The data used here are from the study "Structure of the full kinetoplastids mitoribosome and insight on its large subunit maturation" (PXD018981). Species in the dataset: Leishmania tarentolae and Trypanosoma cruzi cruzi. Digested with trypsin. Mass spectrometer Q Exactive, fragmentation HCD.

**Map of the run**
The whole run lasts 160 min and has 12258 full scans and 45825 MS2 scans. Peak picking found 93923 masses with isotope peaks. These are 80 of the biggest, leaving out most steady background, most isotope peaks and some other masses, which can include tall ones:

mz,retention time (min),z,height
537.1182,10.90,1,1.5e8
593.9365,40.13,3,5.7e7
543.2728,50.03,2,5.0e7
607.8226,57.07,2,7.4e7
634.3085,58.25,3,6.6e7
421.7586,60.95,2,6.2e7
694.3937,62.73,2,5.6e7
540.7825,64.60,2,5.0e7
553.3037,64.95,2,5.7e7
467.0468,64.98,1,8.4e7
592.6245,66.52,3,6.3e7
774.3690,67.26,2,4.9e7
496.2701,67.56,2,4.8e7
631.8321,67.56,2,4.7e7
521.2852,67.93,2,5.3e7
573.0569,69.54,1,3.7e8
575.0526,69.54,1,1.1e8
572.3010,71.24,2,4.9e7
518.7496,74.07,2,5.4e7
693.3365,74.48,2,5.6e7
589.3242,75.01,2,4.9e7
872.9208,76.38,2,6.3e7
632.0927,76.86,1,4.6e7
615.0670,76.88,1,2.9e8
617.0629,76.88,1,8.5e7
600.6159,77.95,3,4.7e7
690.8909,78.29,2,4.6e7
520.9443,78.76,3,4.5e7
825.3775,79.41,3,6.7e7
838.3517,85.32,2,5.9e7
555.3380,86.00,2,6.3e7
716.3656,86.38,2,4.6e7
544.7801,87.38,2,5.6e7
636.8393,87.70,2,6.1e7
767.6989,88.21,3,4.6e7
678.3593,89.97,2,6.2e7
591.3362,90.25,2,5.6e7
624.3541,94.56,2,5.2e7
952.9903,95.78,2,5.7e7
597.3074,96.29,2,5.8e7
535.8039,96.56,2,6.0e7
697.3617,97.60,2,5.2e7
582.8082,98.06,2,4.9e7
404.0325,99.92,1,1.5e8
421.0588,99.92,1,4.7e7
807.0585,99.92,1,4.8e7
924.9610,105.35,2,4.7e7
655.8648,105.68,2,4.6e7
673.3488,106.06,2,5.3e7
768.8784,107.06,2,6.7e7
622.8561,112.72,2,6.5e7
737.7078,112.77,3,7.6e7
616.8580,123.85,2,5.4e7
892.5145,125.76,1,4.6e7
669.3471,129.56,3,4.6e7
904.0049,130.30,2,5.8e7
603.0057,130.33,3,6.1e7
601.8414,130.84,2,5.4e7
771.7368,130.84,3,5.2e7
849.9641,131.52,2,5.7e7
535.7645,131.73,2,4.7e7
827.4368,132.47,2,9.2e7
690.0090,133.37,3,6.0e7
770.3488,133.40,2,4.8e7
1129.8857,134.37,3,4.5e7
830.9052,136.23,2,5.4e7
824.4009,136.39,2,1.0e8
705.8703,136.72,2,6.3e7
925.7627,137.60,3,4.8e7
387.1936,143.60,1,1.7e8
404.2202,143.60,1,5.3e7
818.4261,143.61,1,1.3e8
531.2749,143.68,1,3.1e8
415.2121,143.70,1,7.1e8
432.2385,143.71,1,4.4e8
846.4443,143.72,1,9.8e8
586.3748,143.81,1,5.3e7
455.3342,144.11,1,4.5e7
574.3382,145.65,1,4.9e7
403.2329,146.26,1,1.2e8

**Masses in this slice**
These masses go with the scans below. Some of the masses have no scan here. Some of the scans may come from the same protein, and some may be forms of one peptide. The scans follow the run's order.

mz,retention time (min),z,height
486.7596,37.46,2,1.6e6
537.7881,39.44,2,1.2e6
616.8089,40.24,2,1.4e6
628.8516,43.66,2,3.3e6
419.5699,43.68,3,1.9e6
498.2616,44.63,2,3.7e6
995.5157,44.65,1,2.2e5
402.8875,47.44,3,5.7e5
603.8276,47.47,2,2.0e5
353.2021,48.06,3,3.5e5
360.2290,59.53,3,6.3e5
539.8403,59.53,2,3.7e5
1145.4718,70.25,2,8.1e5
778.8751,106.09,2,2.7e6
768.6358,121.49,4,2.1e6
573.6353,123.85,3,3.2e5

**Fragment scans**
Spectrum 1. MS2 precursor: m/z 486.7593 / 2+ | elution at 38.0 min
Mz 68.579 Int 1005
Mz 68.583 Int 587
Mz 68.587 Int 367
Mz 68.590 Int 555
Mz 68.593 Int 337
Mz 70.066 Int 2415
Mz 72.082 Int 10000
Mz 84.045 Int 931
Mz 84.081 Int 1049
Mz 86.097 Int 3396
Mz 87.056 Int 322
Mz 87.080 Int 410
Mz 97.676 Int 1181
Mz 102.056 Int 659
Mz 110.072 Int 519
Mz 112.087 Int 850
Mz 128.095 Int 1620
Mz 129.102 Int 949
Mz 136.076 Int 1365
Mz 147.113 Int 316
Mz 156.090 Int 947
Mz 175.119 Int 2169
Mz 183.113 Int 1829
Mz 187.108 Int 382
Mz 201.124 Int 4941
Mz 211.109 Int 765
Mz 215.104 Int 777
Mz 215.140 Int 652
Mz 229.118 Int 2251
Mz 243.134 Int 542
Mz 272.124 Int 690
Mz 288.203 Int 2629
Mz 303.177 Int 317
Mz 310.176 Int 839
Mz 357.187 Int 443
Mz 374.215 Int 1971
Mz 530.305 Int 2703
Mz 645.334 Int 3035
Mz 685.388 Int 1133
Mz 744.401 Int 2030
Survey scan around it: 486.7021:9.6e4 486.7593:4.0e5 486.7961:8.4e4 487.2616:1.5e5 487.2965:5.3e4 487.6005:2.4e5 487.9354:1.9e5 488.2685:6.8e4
Peptide call: EVVDGVAQR
ID confidence: almost certain, 99%
Annotation:
mz,ion
175.119,y1
303.177,y2
374.215,y3
530.305,y5
645.334,y6
744.401,y7
229.118,b2
357.187,y3-NH3
211.109,b2-H2O
310.176,b3-H2O
102.056,a1
201.124,a2
187.108,int VD-CO
215.104,int VD
272.124,int VDG
72.082,imm V
84.045,imm E-H2O
112.087,imm R-NH3

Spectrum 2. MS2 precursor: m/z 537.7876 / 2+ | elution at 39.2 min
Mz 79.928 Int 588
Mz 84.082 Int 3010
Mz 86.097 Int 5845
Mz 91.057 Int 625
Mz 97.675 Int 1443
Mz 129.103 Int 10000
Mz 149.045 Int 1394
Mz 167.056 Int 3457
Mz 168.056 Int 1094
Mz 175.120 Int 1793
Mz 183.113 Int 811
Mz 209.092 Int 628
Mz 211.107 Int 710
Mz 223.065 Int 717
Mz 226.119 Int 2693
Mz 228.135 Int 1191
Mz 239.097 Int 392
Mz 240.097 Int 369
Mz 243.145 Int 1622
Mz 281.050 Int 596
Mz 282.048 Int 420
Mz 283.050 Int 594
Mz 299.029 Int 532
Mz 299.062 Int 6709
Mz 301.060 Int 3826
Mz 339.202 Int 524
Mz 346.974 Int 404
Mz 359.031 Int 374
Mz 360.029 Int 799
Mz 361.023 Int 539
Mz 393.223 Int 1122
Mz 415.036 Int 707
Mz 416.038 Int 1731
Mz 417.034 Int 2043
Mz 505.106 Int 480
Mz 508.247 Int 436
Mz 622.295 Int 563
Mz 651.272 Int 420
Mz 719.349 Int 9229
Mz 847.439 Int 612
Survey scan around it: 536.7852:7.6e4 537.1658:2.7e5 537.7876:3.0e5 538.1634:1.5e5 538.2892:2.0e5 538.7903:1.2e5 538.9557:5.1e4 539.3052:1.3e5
Peptide call: LNKPNDAFR
ID confidence: almost certain, 99%
Annotation:
mz,ion
175.120,y1
393.223,y3
508.247,y4
622.295,y5
719.349,y6
847.439,y7
228.135,b2
211.107,b2-NH3
339.202,b3-NH3
84.082,imm K-NH3
86.097,imm L/I

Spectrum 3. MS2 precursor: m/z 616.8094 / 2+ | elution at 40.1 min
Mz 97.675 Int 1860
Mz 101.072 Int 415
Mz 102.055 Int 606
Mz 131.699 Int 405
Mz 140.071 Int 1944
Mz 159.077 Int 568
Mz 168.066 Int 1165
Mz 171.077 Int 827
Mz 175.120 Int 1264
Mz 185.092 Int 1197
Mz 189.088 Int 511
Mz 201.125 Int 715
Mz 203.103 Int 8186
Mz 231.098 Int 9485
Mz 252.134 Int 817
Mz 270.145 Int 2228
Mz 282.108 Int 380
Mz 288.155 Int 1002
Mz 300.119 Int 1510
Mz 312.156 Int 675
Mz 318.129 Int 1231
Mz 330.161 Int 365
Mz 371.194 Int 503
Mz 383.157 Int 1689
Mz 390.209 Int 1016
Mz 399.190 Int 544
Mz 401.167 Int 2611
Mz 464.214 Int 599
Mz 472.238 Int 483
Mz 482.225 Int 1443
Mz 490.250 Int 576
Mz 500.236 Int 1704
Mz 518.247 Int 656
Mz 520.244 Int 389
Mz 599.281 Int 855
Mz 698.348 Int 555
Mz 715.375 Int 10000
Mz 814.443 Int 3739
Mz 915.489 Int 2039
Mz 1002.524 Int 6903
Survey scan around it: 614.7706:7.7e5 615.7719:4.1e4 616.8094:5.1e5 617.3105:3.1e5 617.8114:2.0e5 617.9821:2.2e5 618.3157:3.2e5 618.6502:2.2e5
Peptide call: TESTVVPENTR
ID confidence: almost certain, 99%
Annotation:
mz,ion
175.120,y1
390.209,y3
715.375,y6
814.443,y7
915.489,y8
1002.524,y9
231.098,b2
318.129,b3
518.247,b5
599.281,y5-NH3
698.348,y6-NH3
300.119,b3-H2O
401.167,b4-H2O
500.236,b5-H2O
203.103,a2
490.250,a5
171.077,int ST-H2O
189.088,int ST
201.125,int TV
270.145,int STV-H2O
288.155,int STV
102.055,imm E

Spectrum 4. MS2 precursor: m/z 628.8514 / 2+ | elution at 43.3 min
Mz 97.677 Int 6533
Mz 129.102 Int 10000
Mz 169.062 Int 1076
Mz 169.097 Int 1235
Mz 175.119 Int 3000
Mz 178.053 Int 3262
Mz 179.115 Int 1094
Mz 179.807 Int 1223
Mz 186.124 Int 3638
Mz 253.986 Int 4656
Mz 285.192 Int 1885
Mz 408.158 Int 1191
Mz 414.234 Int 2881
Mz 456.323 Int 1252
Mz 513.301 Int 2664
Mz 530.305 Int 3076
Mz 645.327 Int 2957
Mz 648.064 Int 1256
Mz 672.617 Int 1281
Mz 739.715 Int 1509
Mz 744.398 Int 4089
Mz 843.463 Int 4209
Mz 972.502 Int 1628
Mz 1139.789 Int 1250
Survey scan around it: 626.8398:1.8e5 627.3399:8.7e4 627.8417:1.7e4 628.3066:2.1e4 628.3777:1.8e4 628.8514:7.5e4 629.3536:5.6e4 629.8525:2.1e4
Compared with scan 1, this peptide measures about 284.18 Da heavier. Shared peaks include scan 1's y1, y5, y6 and y7. Shifted by that mass: that scan's b2 to 513.301 (b5 here).
Peptide call: VGKEVVDGVAQR
ID confidence: almost certain, 99%
Annotation:
mz,ion
175.119,y1
530.305,y5
645.327,y6
744.398,y7
843.463,y8
972.502,y9
285.192,b3
414.234,b4
513.301,b5
129.102,a2
186.124,int GK

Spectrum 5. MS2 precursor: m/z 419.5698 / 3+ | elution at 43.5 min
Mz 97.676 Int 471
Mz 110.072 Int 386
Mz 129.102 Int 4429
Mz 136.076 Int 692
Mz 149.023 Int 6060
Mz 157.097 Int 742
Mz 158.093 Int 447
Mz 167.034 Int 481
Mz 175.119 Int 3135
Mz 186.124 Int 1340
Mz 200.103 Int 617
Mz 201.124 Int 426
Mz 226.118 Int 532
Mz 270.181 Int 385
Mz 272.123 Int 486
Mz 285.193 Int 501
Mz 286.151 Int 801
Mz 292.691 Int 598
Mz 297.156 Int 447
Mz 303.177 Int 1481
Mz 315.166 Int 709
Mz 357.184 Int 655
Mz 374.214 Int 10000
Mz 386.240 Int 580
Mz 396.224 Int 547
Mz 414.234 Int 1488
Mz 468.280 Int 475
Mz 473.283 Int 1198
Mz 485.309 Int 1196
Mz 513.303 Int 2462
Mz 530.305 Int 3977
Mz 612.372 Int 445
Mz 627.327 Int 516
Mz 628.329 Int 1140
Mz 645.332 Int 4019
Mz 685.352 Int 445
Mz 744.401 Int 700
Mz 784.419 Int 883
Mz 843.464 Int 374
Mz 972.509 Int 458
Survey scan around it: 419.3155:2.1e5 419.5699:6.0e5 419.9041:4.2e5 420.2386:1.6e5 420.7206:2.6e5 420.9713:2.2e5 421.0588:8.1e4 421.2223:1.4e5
The same neutral mass as scan 4, in a different charge state and at about the same time. Shared peaks include scan 4's b4, b5, y1, y5, y6, y7, y8 and y9.
Peptide call: VGKEVVDGVAQR
ID confidence: almost certain, 99%
Annotation:
mz,ion
175.119,y1
303.177,y2
374.214,y3
473.283,y4
530.305,y5
645.332,y6
744.401,y7
843.464,y8
972.509,y9
157.097,b2
285.193,b3
414.234,b4
513.303,b5
612.372,b6
784.419,b8
158.093,y1-NH3
286.151,y2-NH3
357.184,y3-NH3
627.327,y6-H2O
396.224,b4-H2O
129.102,a2
386.240,a4
485.309,a5
186.124,int GK
200.103,int AQ
272.123,int VDG
297.156,int GKE-H2O
315.166,int GKE

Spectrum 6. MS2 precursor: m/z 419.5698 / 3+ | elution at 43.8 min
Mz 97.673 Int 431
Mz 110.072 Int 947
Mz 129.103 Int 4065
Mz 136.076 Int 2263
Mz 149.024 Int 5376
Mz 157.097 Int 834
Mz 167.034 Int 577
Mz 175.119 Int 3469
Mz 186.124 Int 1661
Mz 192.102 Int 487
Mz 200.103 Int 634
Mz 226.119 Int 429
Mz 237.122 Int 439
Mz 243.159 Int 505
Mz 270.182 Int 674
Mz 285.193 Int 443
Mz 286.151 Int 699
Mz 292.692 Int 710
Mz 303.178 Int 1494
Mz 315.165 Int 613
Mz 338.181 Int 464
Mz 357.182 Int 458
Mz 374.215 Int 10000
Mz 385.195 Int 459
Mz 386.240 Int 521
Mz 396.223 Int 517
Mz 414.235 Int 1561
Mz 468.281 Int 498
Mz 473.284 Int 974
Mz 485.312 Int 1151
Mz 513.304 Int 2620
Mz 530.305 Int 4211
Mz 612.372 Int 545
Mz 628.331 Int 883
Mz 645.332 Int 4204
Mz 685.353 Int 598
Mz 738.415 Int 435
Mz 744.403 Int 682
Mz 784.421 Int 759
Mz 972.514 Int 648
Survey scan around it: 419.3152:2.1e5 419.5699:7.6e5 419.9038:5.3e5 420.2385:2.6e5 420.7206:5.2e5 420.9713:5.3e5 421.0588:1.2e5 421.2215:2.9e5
Same precursor as scan 5 and at about the same time. Recurring here: scan 5's y1, y2, y3, y4, y5, y6, y7 and y9.
Peptide call: VGKEVVDGVAQR
ID confidence: almost certain, 99%
Annotation:
mz,ion
175.119,y1
303.178,y2
374.215,y3
473.284,y4
530.305,y5
645.332,y6
744.403,y7
972.514,y9
157.097,b2
285.193,b3
414.235,b4
513.304,b5
612.372,b6
784.421,b8
286.151,y2-NH3
396.223,b4-H2O
129.103,a2
386.240,a4
485.312,a5
186.124,int GK
200.103,int AQ
315.165,int GKE

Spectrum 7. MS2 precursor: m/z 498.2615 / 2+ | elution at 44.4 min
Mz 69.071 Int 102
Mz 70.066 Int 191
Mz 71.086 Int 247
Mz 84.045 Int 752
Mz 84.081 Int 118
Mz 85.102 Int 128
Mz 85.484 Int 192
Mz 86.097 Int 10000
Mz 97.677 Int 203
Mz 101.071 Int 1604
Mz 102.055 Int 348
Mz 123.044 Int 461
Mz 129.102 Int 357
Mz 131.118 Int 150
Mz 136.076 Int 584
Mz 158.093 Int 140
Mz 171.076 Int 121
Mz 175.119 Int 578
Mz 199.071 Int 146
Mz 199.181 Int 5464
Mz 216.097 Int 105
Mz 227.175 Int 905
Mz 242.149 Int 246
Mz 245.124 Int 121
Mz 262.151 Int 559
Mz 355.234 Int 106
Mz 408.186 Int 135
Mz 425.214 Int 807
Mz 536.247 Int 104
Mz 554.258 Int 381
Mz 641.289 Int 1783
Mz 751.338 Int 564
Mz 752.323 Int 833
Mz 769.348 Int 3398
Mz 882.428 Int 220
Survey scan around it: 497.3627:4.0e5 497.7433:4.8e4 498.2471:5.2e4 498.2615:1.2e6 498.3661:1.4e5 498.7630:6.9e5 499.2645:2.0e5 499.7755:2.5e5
Peptide call: LIQSEYSR
ID confidence: almost certain, 99%
Annotation:
mz,ion
175.119,y1
262.151,y2
425.214,y3
554.258,y4
641.289,y5
769.348,y6
882.428,y7
227.175,b2
355.234,b3
158.093,y1-NH3
245.124,y2-NH3
408.186,y3-NH3
536.247,y4-H2O
751.338,y6-H2O
752.323,y6-NH3
199.181,a2
216.097,int QS
242.149,int IQ
84.045,imm E-H2O
86.097,imm L/I
101.071,imm Q
102.055,imm E
136.076,imm Y

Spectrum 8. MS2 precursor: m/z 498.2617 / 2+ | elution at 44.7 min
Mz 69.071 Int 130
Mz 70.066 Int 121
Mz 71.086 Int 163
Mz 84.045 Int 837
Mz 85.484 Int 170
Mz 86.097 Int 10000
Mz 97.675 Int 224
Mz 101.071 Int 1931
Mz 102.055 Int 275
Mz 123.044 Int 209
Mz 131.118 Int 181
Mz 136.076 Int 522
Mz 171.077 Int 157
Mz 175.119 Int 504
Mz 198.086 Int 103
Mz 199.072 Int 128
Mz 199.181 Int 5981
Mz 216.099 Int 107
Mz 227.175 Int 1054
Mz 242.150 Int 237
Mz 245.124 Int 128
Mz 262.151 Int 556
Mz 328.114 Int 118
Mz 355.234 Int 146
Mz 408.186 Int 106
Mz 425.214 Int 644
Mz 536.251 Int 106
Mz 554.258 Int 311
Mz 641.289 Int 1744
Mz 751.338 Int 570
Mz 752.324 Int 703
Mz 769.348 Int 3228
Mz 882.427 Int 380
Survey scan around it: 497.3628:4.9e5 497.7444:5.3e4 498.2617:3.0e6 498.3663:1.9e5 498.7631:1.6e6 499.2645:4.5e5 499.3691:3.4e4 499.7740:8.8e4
The same precursor as scan 7 and at about the same time. Shared peaks include scan 7's b3, y1, y2, y3, y4, y5, y6 and y7.
Peptide call: LIQSEYSR
ID confidence: almost certain, 99%
Annotation:
mz,ion
175.119,y1
262.151,y2
425.214,y3
554.258,y4
641.289,y5
769.348,y6
882.427,y7
227.175,b2
355.234,b3
245.124,y2-NH3
408.186,y3-NH3
536.251,y4-H2O
751.338,y6-H2O
752.324,y6-NH3
199.181,a2
198.086,int QS-H2O
216.099,int QS
242.150,int IQ
84.045,imm E-H2O
86.097,imm L/I
101.071,imm Q
102.055,imm E
136.076,imm Y

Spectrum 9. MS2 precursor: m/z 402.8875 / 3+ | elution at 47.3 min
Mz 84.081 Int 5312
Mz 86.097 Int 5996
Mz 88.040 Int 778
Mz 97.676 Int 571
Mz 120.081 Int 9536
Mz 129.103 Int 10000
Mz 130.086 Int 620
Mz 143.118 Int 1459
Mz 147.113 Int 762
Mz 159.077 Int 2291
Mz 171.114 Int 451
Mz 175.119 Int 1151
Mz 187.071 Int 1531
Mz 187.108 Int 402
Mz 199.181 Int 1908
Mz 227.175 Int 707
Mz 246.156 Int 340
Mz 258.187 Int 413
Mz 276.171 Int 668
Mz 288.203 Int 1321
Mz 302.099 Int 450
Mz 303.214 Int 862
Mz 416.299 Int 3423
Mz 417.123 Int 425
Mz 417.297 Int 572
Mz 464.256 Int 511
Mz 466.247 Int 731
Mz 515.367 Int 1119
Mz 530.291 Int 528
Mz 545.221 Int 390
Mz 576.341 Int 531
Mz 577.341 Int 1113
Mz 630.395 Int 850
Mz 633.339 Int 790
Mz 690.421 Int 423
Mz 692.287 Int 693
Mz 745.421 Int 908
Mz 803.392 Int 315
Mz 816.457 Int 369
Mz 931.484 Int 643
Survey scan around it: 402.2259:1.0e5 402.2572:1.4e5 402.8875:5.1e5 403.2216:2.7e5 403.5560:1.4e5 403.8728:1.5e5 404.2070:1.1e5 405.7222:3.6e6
Peptide call: FKDADDVLRK
ID confidence: almost certain, 99%
Annotation:
mz,ion
147.113,y1
303.214,y2
416.299,y3
515.367,y4
258.187,y4 2+
630.395,y5
745.421,y6
816.457,y7
931.484,y8
466.247,y8 2+
530.291,y9 2+
276.171,b2
692.287,b6
129.103,y1-H2O
130.086,y1-NH3
159.077,int DA-CO
187.071,int DA
302.099,int DAD
417.123,int DADD
84.081,imm K-NH3
86.097,imm L/I
88.040,imm D
120.081,imm F

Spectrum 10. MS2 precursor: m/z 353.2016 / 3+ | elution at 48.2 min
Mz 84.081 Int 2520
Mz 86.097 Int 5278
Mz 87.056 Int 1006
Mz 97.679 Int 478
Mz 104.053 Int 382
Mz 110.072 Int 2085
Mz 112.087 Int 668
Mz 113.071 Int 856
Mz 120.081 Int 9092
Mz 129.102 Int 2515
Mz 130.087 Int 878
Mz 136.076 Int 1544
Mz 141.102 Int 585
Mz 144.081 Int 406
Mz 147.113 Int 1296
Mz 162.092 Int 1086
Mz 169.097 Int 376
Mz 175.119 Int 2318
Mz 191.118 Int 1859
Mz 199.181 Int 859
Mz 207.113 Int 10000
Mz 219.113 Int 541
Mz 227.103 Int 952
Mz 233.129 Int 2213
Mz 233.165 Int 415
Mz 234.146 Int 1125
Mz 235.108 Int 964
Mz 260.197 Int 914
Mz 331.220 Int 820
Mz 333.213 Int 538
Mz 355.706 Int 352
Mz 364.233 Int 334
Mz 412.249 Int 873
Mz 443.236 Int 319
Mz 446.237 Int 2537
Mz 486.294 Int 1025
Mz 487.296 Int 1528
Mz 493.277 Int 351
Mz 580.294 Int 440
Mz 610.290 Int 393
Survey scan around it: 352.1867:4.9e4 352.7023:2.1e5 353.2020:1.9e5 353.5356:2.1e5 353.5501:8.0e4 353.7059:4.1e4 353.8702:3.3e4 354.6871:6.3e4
Peptide call: SFLLHERR
ID confidence: highly likely, 95%
Annotation:
mz,ion
175.119,y1
331.220,y2
355.706,y5 2+
412.249,y6 2+
235.108,b2
443.236,y3-NH3
580.294,y4-NH3
207.113,a2
364.233,int LLH
493.277,int LLHE
86.097,imm L/I
110.072,imm H
112.087,imm R-NH3
120.081,imm F

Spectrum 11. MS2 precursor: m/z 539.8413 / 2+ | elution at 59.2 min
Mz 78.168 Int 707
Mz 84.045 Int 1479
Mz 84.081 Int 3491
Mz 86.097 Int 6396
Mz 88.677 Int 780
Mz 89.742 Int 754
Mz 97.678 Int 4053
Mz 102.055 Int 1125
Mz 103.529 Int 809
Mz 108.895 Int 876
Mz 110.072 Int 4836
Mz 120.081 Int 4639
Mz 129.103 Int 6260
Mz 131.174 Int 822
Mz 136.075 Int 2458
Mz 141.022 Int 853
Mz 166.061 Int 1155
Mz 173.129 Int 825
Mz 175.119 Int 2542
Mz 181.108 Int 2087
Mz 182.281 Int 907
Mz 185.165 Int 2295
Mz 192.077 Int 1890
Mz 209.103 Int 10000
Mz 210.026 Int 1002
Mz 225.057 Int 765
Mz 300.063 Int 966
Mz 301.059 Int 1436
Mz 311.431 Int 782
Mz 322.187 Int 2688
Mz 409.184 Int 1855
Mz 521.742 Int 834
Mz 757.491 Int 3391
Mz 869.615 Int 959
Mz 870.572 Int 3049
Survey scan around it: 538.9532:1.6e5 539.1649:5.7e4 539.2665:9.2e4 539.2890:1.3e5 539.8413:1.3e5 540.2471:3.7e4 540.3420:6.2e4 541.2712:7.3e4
Peptide call: AHLVEILKR
ID confidence: highly likely, 90%
Annotation:
mz,ion
175.119,y1
757.491,y6
870.572,y7
209.103,b2
322.187,b3
181.108,a2
84.045,imm E-H2O
84.081,imm K-NH3
86.097,imm L/I
102.055,imm E
110.072,imm H

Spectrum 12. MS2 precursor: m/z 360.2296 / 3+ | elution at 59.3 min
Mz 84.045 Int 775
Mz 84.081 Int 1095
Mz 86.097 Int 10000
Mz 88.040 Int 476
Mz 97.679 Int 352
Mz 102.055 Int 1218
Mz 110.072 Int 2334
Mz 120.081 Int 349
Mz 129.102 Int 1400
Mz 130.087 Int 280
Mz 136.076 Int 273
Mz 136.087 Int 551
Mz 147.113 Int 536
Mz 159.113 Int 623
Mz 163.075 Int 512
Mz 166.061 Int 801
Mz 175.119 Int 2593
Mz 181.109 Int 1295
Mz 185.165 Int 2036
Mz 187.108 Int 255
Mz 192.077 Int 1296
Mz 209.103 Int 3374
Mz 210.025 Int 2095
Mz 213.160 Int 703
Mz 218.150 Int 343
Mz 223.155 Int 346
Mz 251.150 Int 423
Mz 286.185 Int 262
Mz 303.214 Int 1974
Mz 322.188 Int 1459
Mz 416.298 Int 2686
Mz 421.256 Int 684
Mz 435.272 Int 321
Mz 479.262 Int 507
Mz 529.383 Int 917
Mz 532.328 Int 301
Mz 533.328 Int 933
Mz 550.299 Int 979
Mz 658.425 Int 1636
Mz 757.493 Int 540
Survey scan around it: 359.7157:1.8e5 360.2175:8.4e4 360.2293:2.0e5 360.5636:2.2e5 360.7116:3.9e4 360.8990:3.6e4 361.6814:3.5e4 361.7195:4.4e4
The same neutral mass as scan 11, at another charge and at about the same time. The peaks in common include that scan's b2, b3, y1 and y6.
Peptide call: AHLVEILKR
ID confidence: almost certain, 99%
Annotation:
mz,ion
175.119,y1
303.214,y2
416.298,y3
529.383,y4
658.425,y5
757.493,y6
209.103,b2
322.188,b3
421.256,b4
550.299,b5
286.185,y2-NH3
181.109,a2
185.165,int LV-CO
213.160,int LV
223.155,int HL-CO
251.150,int HL
479.262,int HLVE
84.045,imm E-H2O
84.081,imm K-NH3
86.097,imm L/I
102.055,imm E
110.072,imm H

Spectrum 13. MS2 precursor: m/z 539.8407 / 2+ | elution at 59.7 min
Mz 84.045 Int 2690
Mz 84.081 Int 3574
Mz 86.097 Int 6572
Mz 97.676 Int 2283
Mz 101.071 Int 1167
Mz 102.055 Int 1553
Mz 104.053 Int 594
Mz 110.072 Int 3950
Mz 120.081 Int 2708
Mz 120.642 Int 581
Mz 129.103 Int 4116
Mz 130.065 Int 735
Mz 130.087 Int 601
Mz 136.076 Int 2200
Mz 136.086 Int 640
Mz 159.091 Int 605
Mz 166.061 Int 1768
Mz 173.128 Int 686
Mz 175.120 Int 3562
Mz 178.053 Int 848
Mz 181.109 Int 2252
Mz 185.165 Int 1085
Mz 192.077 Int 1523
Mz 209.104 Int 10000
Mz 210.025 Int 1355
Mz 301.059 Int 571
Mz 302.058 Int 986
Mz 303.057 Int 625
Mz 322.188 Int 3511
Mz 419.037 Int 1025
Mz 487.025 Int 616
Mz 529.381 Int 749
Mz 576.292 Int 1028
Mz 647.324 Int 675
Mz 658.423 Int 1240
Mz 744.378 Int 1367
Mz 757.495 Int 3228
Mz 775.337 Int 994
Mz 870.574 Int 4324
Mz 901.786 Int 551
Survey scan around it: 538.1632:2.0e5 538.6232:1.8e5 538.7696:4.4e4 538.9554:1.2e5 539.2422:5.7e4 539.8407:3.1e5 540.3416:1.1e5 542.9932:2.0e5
Same neutral mass as scan 12, at another charge and at about the same time. Recurring here: scan 12's b2, b3, y1, y4, y5 and y6.
Peptide call: AHLVEILKR
ID confidence: almost certain, 99%
Annotation:
mz,ion
175.120,y1
529.381,y4
658.423,y5
757.495,y6
870.574,y7
209.104,b2
322.188,b3
181.109,a2
84.045,imm E-H2O
84.081,imm K-NH3
86.097,imm L/I
102.055,imm E
110.072,imm H
Probably mixed in: EMRQTEPPAWSQR [z=3] - y4 576.292, y5 647.324, y6 744.378, b6 775.337

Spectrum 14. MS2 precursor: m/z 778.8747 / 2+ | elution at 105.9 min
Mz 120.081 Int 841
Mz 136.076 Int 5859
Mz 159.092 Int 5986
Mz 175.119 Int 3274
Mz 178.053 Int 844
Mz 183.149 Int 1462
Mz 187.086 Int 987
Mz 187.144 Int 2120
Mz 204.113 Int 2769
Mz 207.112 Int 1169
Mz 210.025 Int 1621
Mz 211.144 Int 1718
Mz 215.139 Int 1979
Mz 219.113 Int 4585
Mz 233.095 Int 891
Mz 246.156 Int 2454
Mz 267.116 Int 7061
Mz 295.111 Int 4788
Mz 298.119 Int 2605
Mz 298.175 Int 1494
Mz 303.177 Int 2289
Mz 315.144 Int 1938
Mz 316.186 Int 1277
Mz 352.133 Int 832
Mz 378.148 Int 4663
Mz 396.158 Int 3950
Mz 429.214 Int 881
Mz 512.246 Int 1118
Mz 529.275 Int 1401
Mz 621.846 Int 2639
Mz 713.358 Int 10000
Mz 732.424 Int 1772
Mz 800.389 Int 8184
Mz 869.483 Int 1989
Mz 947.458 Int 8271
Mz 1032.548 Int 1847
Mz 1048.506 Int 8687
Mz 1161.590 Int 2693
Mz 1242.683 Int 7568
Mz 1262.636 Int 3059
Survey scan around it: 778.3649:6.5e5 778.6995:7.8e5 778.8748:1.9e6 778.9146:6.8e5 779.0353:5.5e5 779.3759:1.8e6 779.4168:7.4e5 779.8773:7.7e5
Peptide call: YMTLTFSPSPEQR
ID confidence: almost certain, 99%
Annotation:
mz,ion
175.119,y1
303.177,y2
529.275,y4
713.358,y6
800.389,y7
947.458,y8
1048.506,y9
1161.590,y10
1262.636,y11
295.111,b2
396.158,b3
512.246,y4-NH3
378.148,b3-H2O
267.116,a2
187.144,int TL-CO
215.139,int TL
233.095,int MT
298.175,int TLT-H2O
316.186,int TLT
120.081,imm F
136.076,imm Y

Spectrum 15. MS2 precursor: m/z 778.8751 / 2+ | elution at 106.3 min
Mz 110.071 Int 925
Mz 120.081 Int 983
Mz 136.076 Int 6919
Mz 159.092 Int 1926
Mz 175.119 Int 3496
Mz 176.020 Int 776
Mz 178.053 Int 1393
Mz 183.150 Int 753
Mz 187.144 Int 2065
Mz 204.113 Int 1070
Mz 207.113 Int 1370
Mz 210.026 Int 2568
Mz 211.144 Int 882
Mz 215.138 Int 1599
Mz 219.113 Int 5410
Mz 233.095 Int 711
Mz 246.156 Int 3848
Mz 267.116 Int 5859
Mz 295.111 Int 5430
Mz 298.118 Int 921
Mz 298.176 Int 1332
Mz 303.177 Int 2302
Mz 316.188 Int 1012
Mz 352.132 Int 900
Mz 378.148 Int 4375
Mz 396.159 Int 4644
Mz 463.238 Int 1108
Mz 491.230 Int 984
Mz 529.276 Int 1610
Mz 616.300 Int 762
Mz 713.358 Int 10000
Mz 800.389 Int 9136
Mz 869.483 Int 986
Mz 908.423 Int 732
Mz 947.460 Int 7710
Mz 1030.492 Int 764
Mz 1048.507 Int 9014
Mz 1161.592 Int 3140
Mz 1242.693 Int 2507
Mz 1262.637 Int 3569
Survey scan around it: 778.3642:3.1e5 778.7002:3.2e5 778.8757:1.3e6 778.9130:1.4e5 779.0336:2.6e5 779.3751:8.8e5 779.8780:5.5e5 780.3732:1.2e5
Same precursor as scan 14 and at about the same time. The peaks in common include scan 14's y2, y4, y6, y7, y8, y9, y10 and y11.
Peptide call: YMTLTFSPSPEQR
ID confidence: almost certain, 99%
Annotation:
mz,ion
175.119,y1
303.177,y2
529.276,y4
616.300,y5
713.358,y6
800.389,y7
947.460,y8
1048.507,y9
1161.592,y10
1262.637,y11
295.111,b2
396.159,b3
1030.492,y9-H2O
378.148,b3-H2O
491.230,b4-H2O
267.116,a2
187.144,int TL-CO
215.138,int TL
233.095,int MT
298.176,int TLT-H2O
316.188,int TLT
120.081,imm F
136.076,imm Y

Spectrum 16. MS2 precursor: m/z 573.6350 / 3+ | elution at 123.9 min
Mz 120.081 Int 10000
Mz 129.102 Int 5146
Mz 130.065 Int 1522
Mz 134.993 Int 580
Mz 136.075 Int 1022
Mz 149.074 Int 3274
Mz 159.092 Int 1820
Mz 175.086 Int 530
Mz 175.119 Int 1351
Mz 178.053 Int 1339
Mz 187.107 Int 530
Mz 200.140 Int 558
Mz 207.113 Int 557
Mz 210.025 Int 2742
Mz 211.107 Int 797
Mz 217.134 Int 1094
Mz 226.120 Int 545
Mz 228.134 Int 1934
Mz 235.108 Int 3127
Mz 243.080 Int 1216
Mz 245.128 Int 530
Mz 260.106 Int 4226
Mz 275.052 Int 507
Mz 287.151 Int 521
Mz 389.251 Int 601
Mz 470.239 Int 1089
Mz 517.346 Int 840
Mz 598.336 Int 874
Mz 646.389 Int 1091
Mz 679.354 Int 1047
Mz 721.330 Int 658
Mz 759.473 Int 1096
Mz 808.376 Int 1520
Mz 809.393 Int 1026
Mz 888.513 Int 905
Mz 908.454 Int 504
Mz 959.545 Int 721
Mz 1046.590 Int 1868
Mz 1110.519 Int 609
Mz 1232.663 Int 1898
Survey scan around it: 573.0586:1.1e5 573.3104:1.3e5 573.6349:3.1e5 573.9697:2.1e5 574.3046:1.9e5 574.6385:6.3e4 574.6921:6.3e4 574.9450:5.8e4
Peptide call: MQVQWSAELEKLTR
ID confidence: almost certain, 99%
Annotation:
mz,ion
175.119,y1
389.251,y3
517.346,y4
646.389,y5
759.473,y6
888.513,y7
959.545,y8
1046.590,y9
1232.663,y10
260.106,b2
243.080,b2-NH3
159.092,imm W

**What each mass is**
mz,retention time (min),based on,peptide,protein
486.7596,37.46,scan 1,EVVDGVAQR,Uncharacterized protein (A0A640KYG1)
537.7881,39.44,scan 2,LNKPNDAFR,Uncharacterized protein (A0A640KYG1)
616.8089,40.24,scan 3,TESTVVPENTR,Uncharacterized protein (A0A640KYG1)
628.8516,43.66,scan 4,VGKEVVDGVAQR,Uncharacterized protein (A0A640KYG1)
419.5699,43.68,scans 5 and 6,VGKEVVDGVAQR,Uncharacterized protein (A0A640KYG1)
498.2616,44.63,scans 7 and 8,LIQSEYSR,Uncharacterized protein (A0A640KYG1)
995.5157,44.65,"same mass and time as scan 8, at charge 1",LIQSEYSR,Uncharacterized protein (A0A640KYG1)
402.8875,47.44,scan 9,FKDADDVLRK,Uncharacterized protein (A0A640KYG1)
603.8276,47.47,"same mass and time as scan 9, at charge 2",FKDADDVLRK,Uncharacterized protein (A0A640KYG1)
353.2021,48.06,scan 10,SFLLHERR,Uncharacterized protein (A0A640KYG1)
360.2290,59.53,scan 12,AHLVEILKR,Uncharacterized protein (A0A640KYG1)
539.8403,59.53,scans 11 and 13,AHLVEILKR,Uncharacterized protein (A0A640KYG1)
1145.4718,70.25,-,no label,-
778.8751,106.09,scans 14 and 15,YMTLTFSPSPEQR,Uncharacterized protein (A0A640KYG1)
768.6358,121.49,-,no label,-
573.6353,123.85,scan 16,MQVQWSAELEKLTR,Uncharacterized protein (A0A640KYG1)

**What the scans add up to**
- Scans 1, 2, 3, 4, 5, 6, 7, 8, 9, 10, 11, 12, 13, 14, 15 and 16: 10 peptides of Uncharacterized protein (LtaPh_3510000, A0A640KYG1). These scans cover residues 139-185, 195-230 and 300-310 of its 587 residues.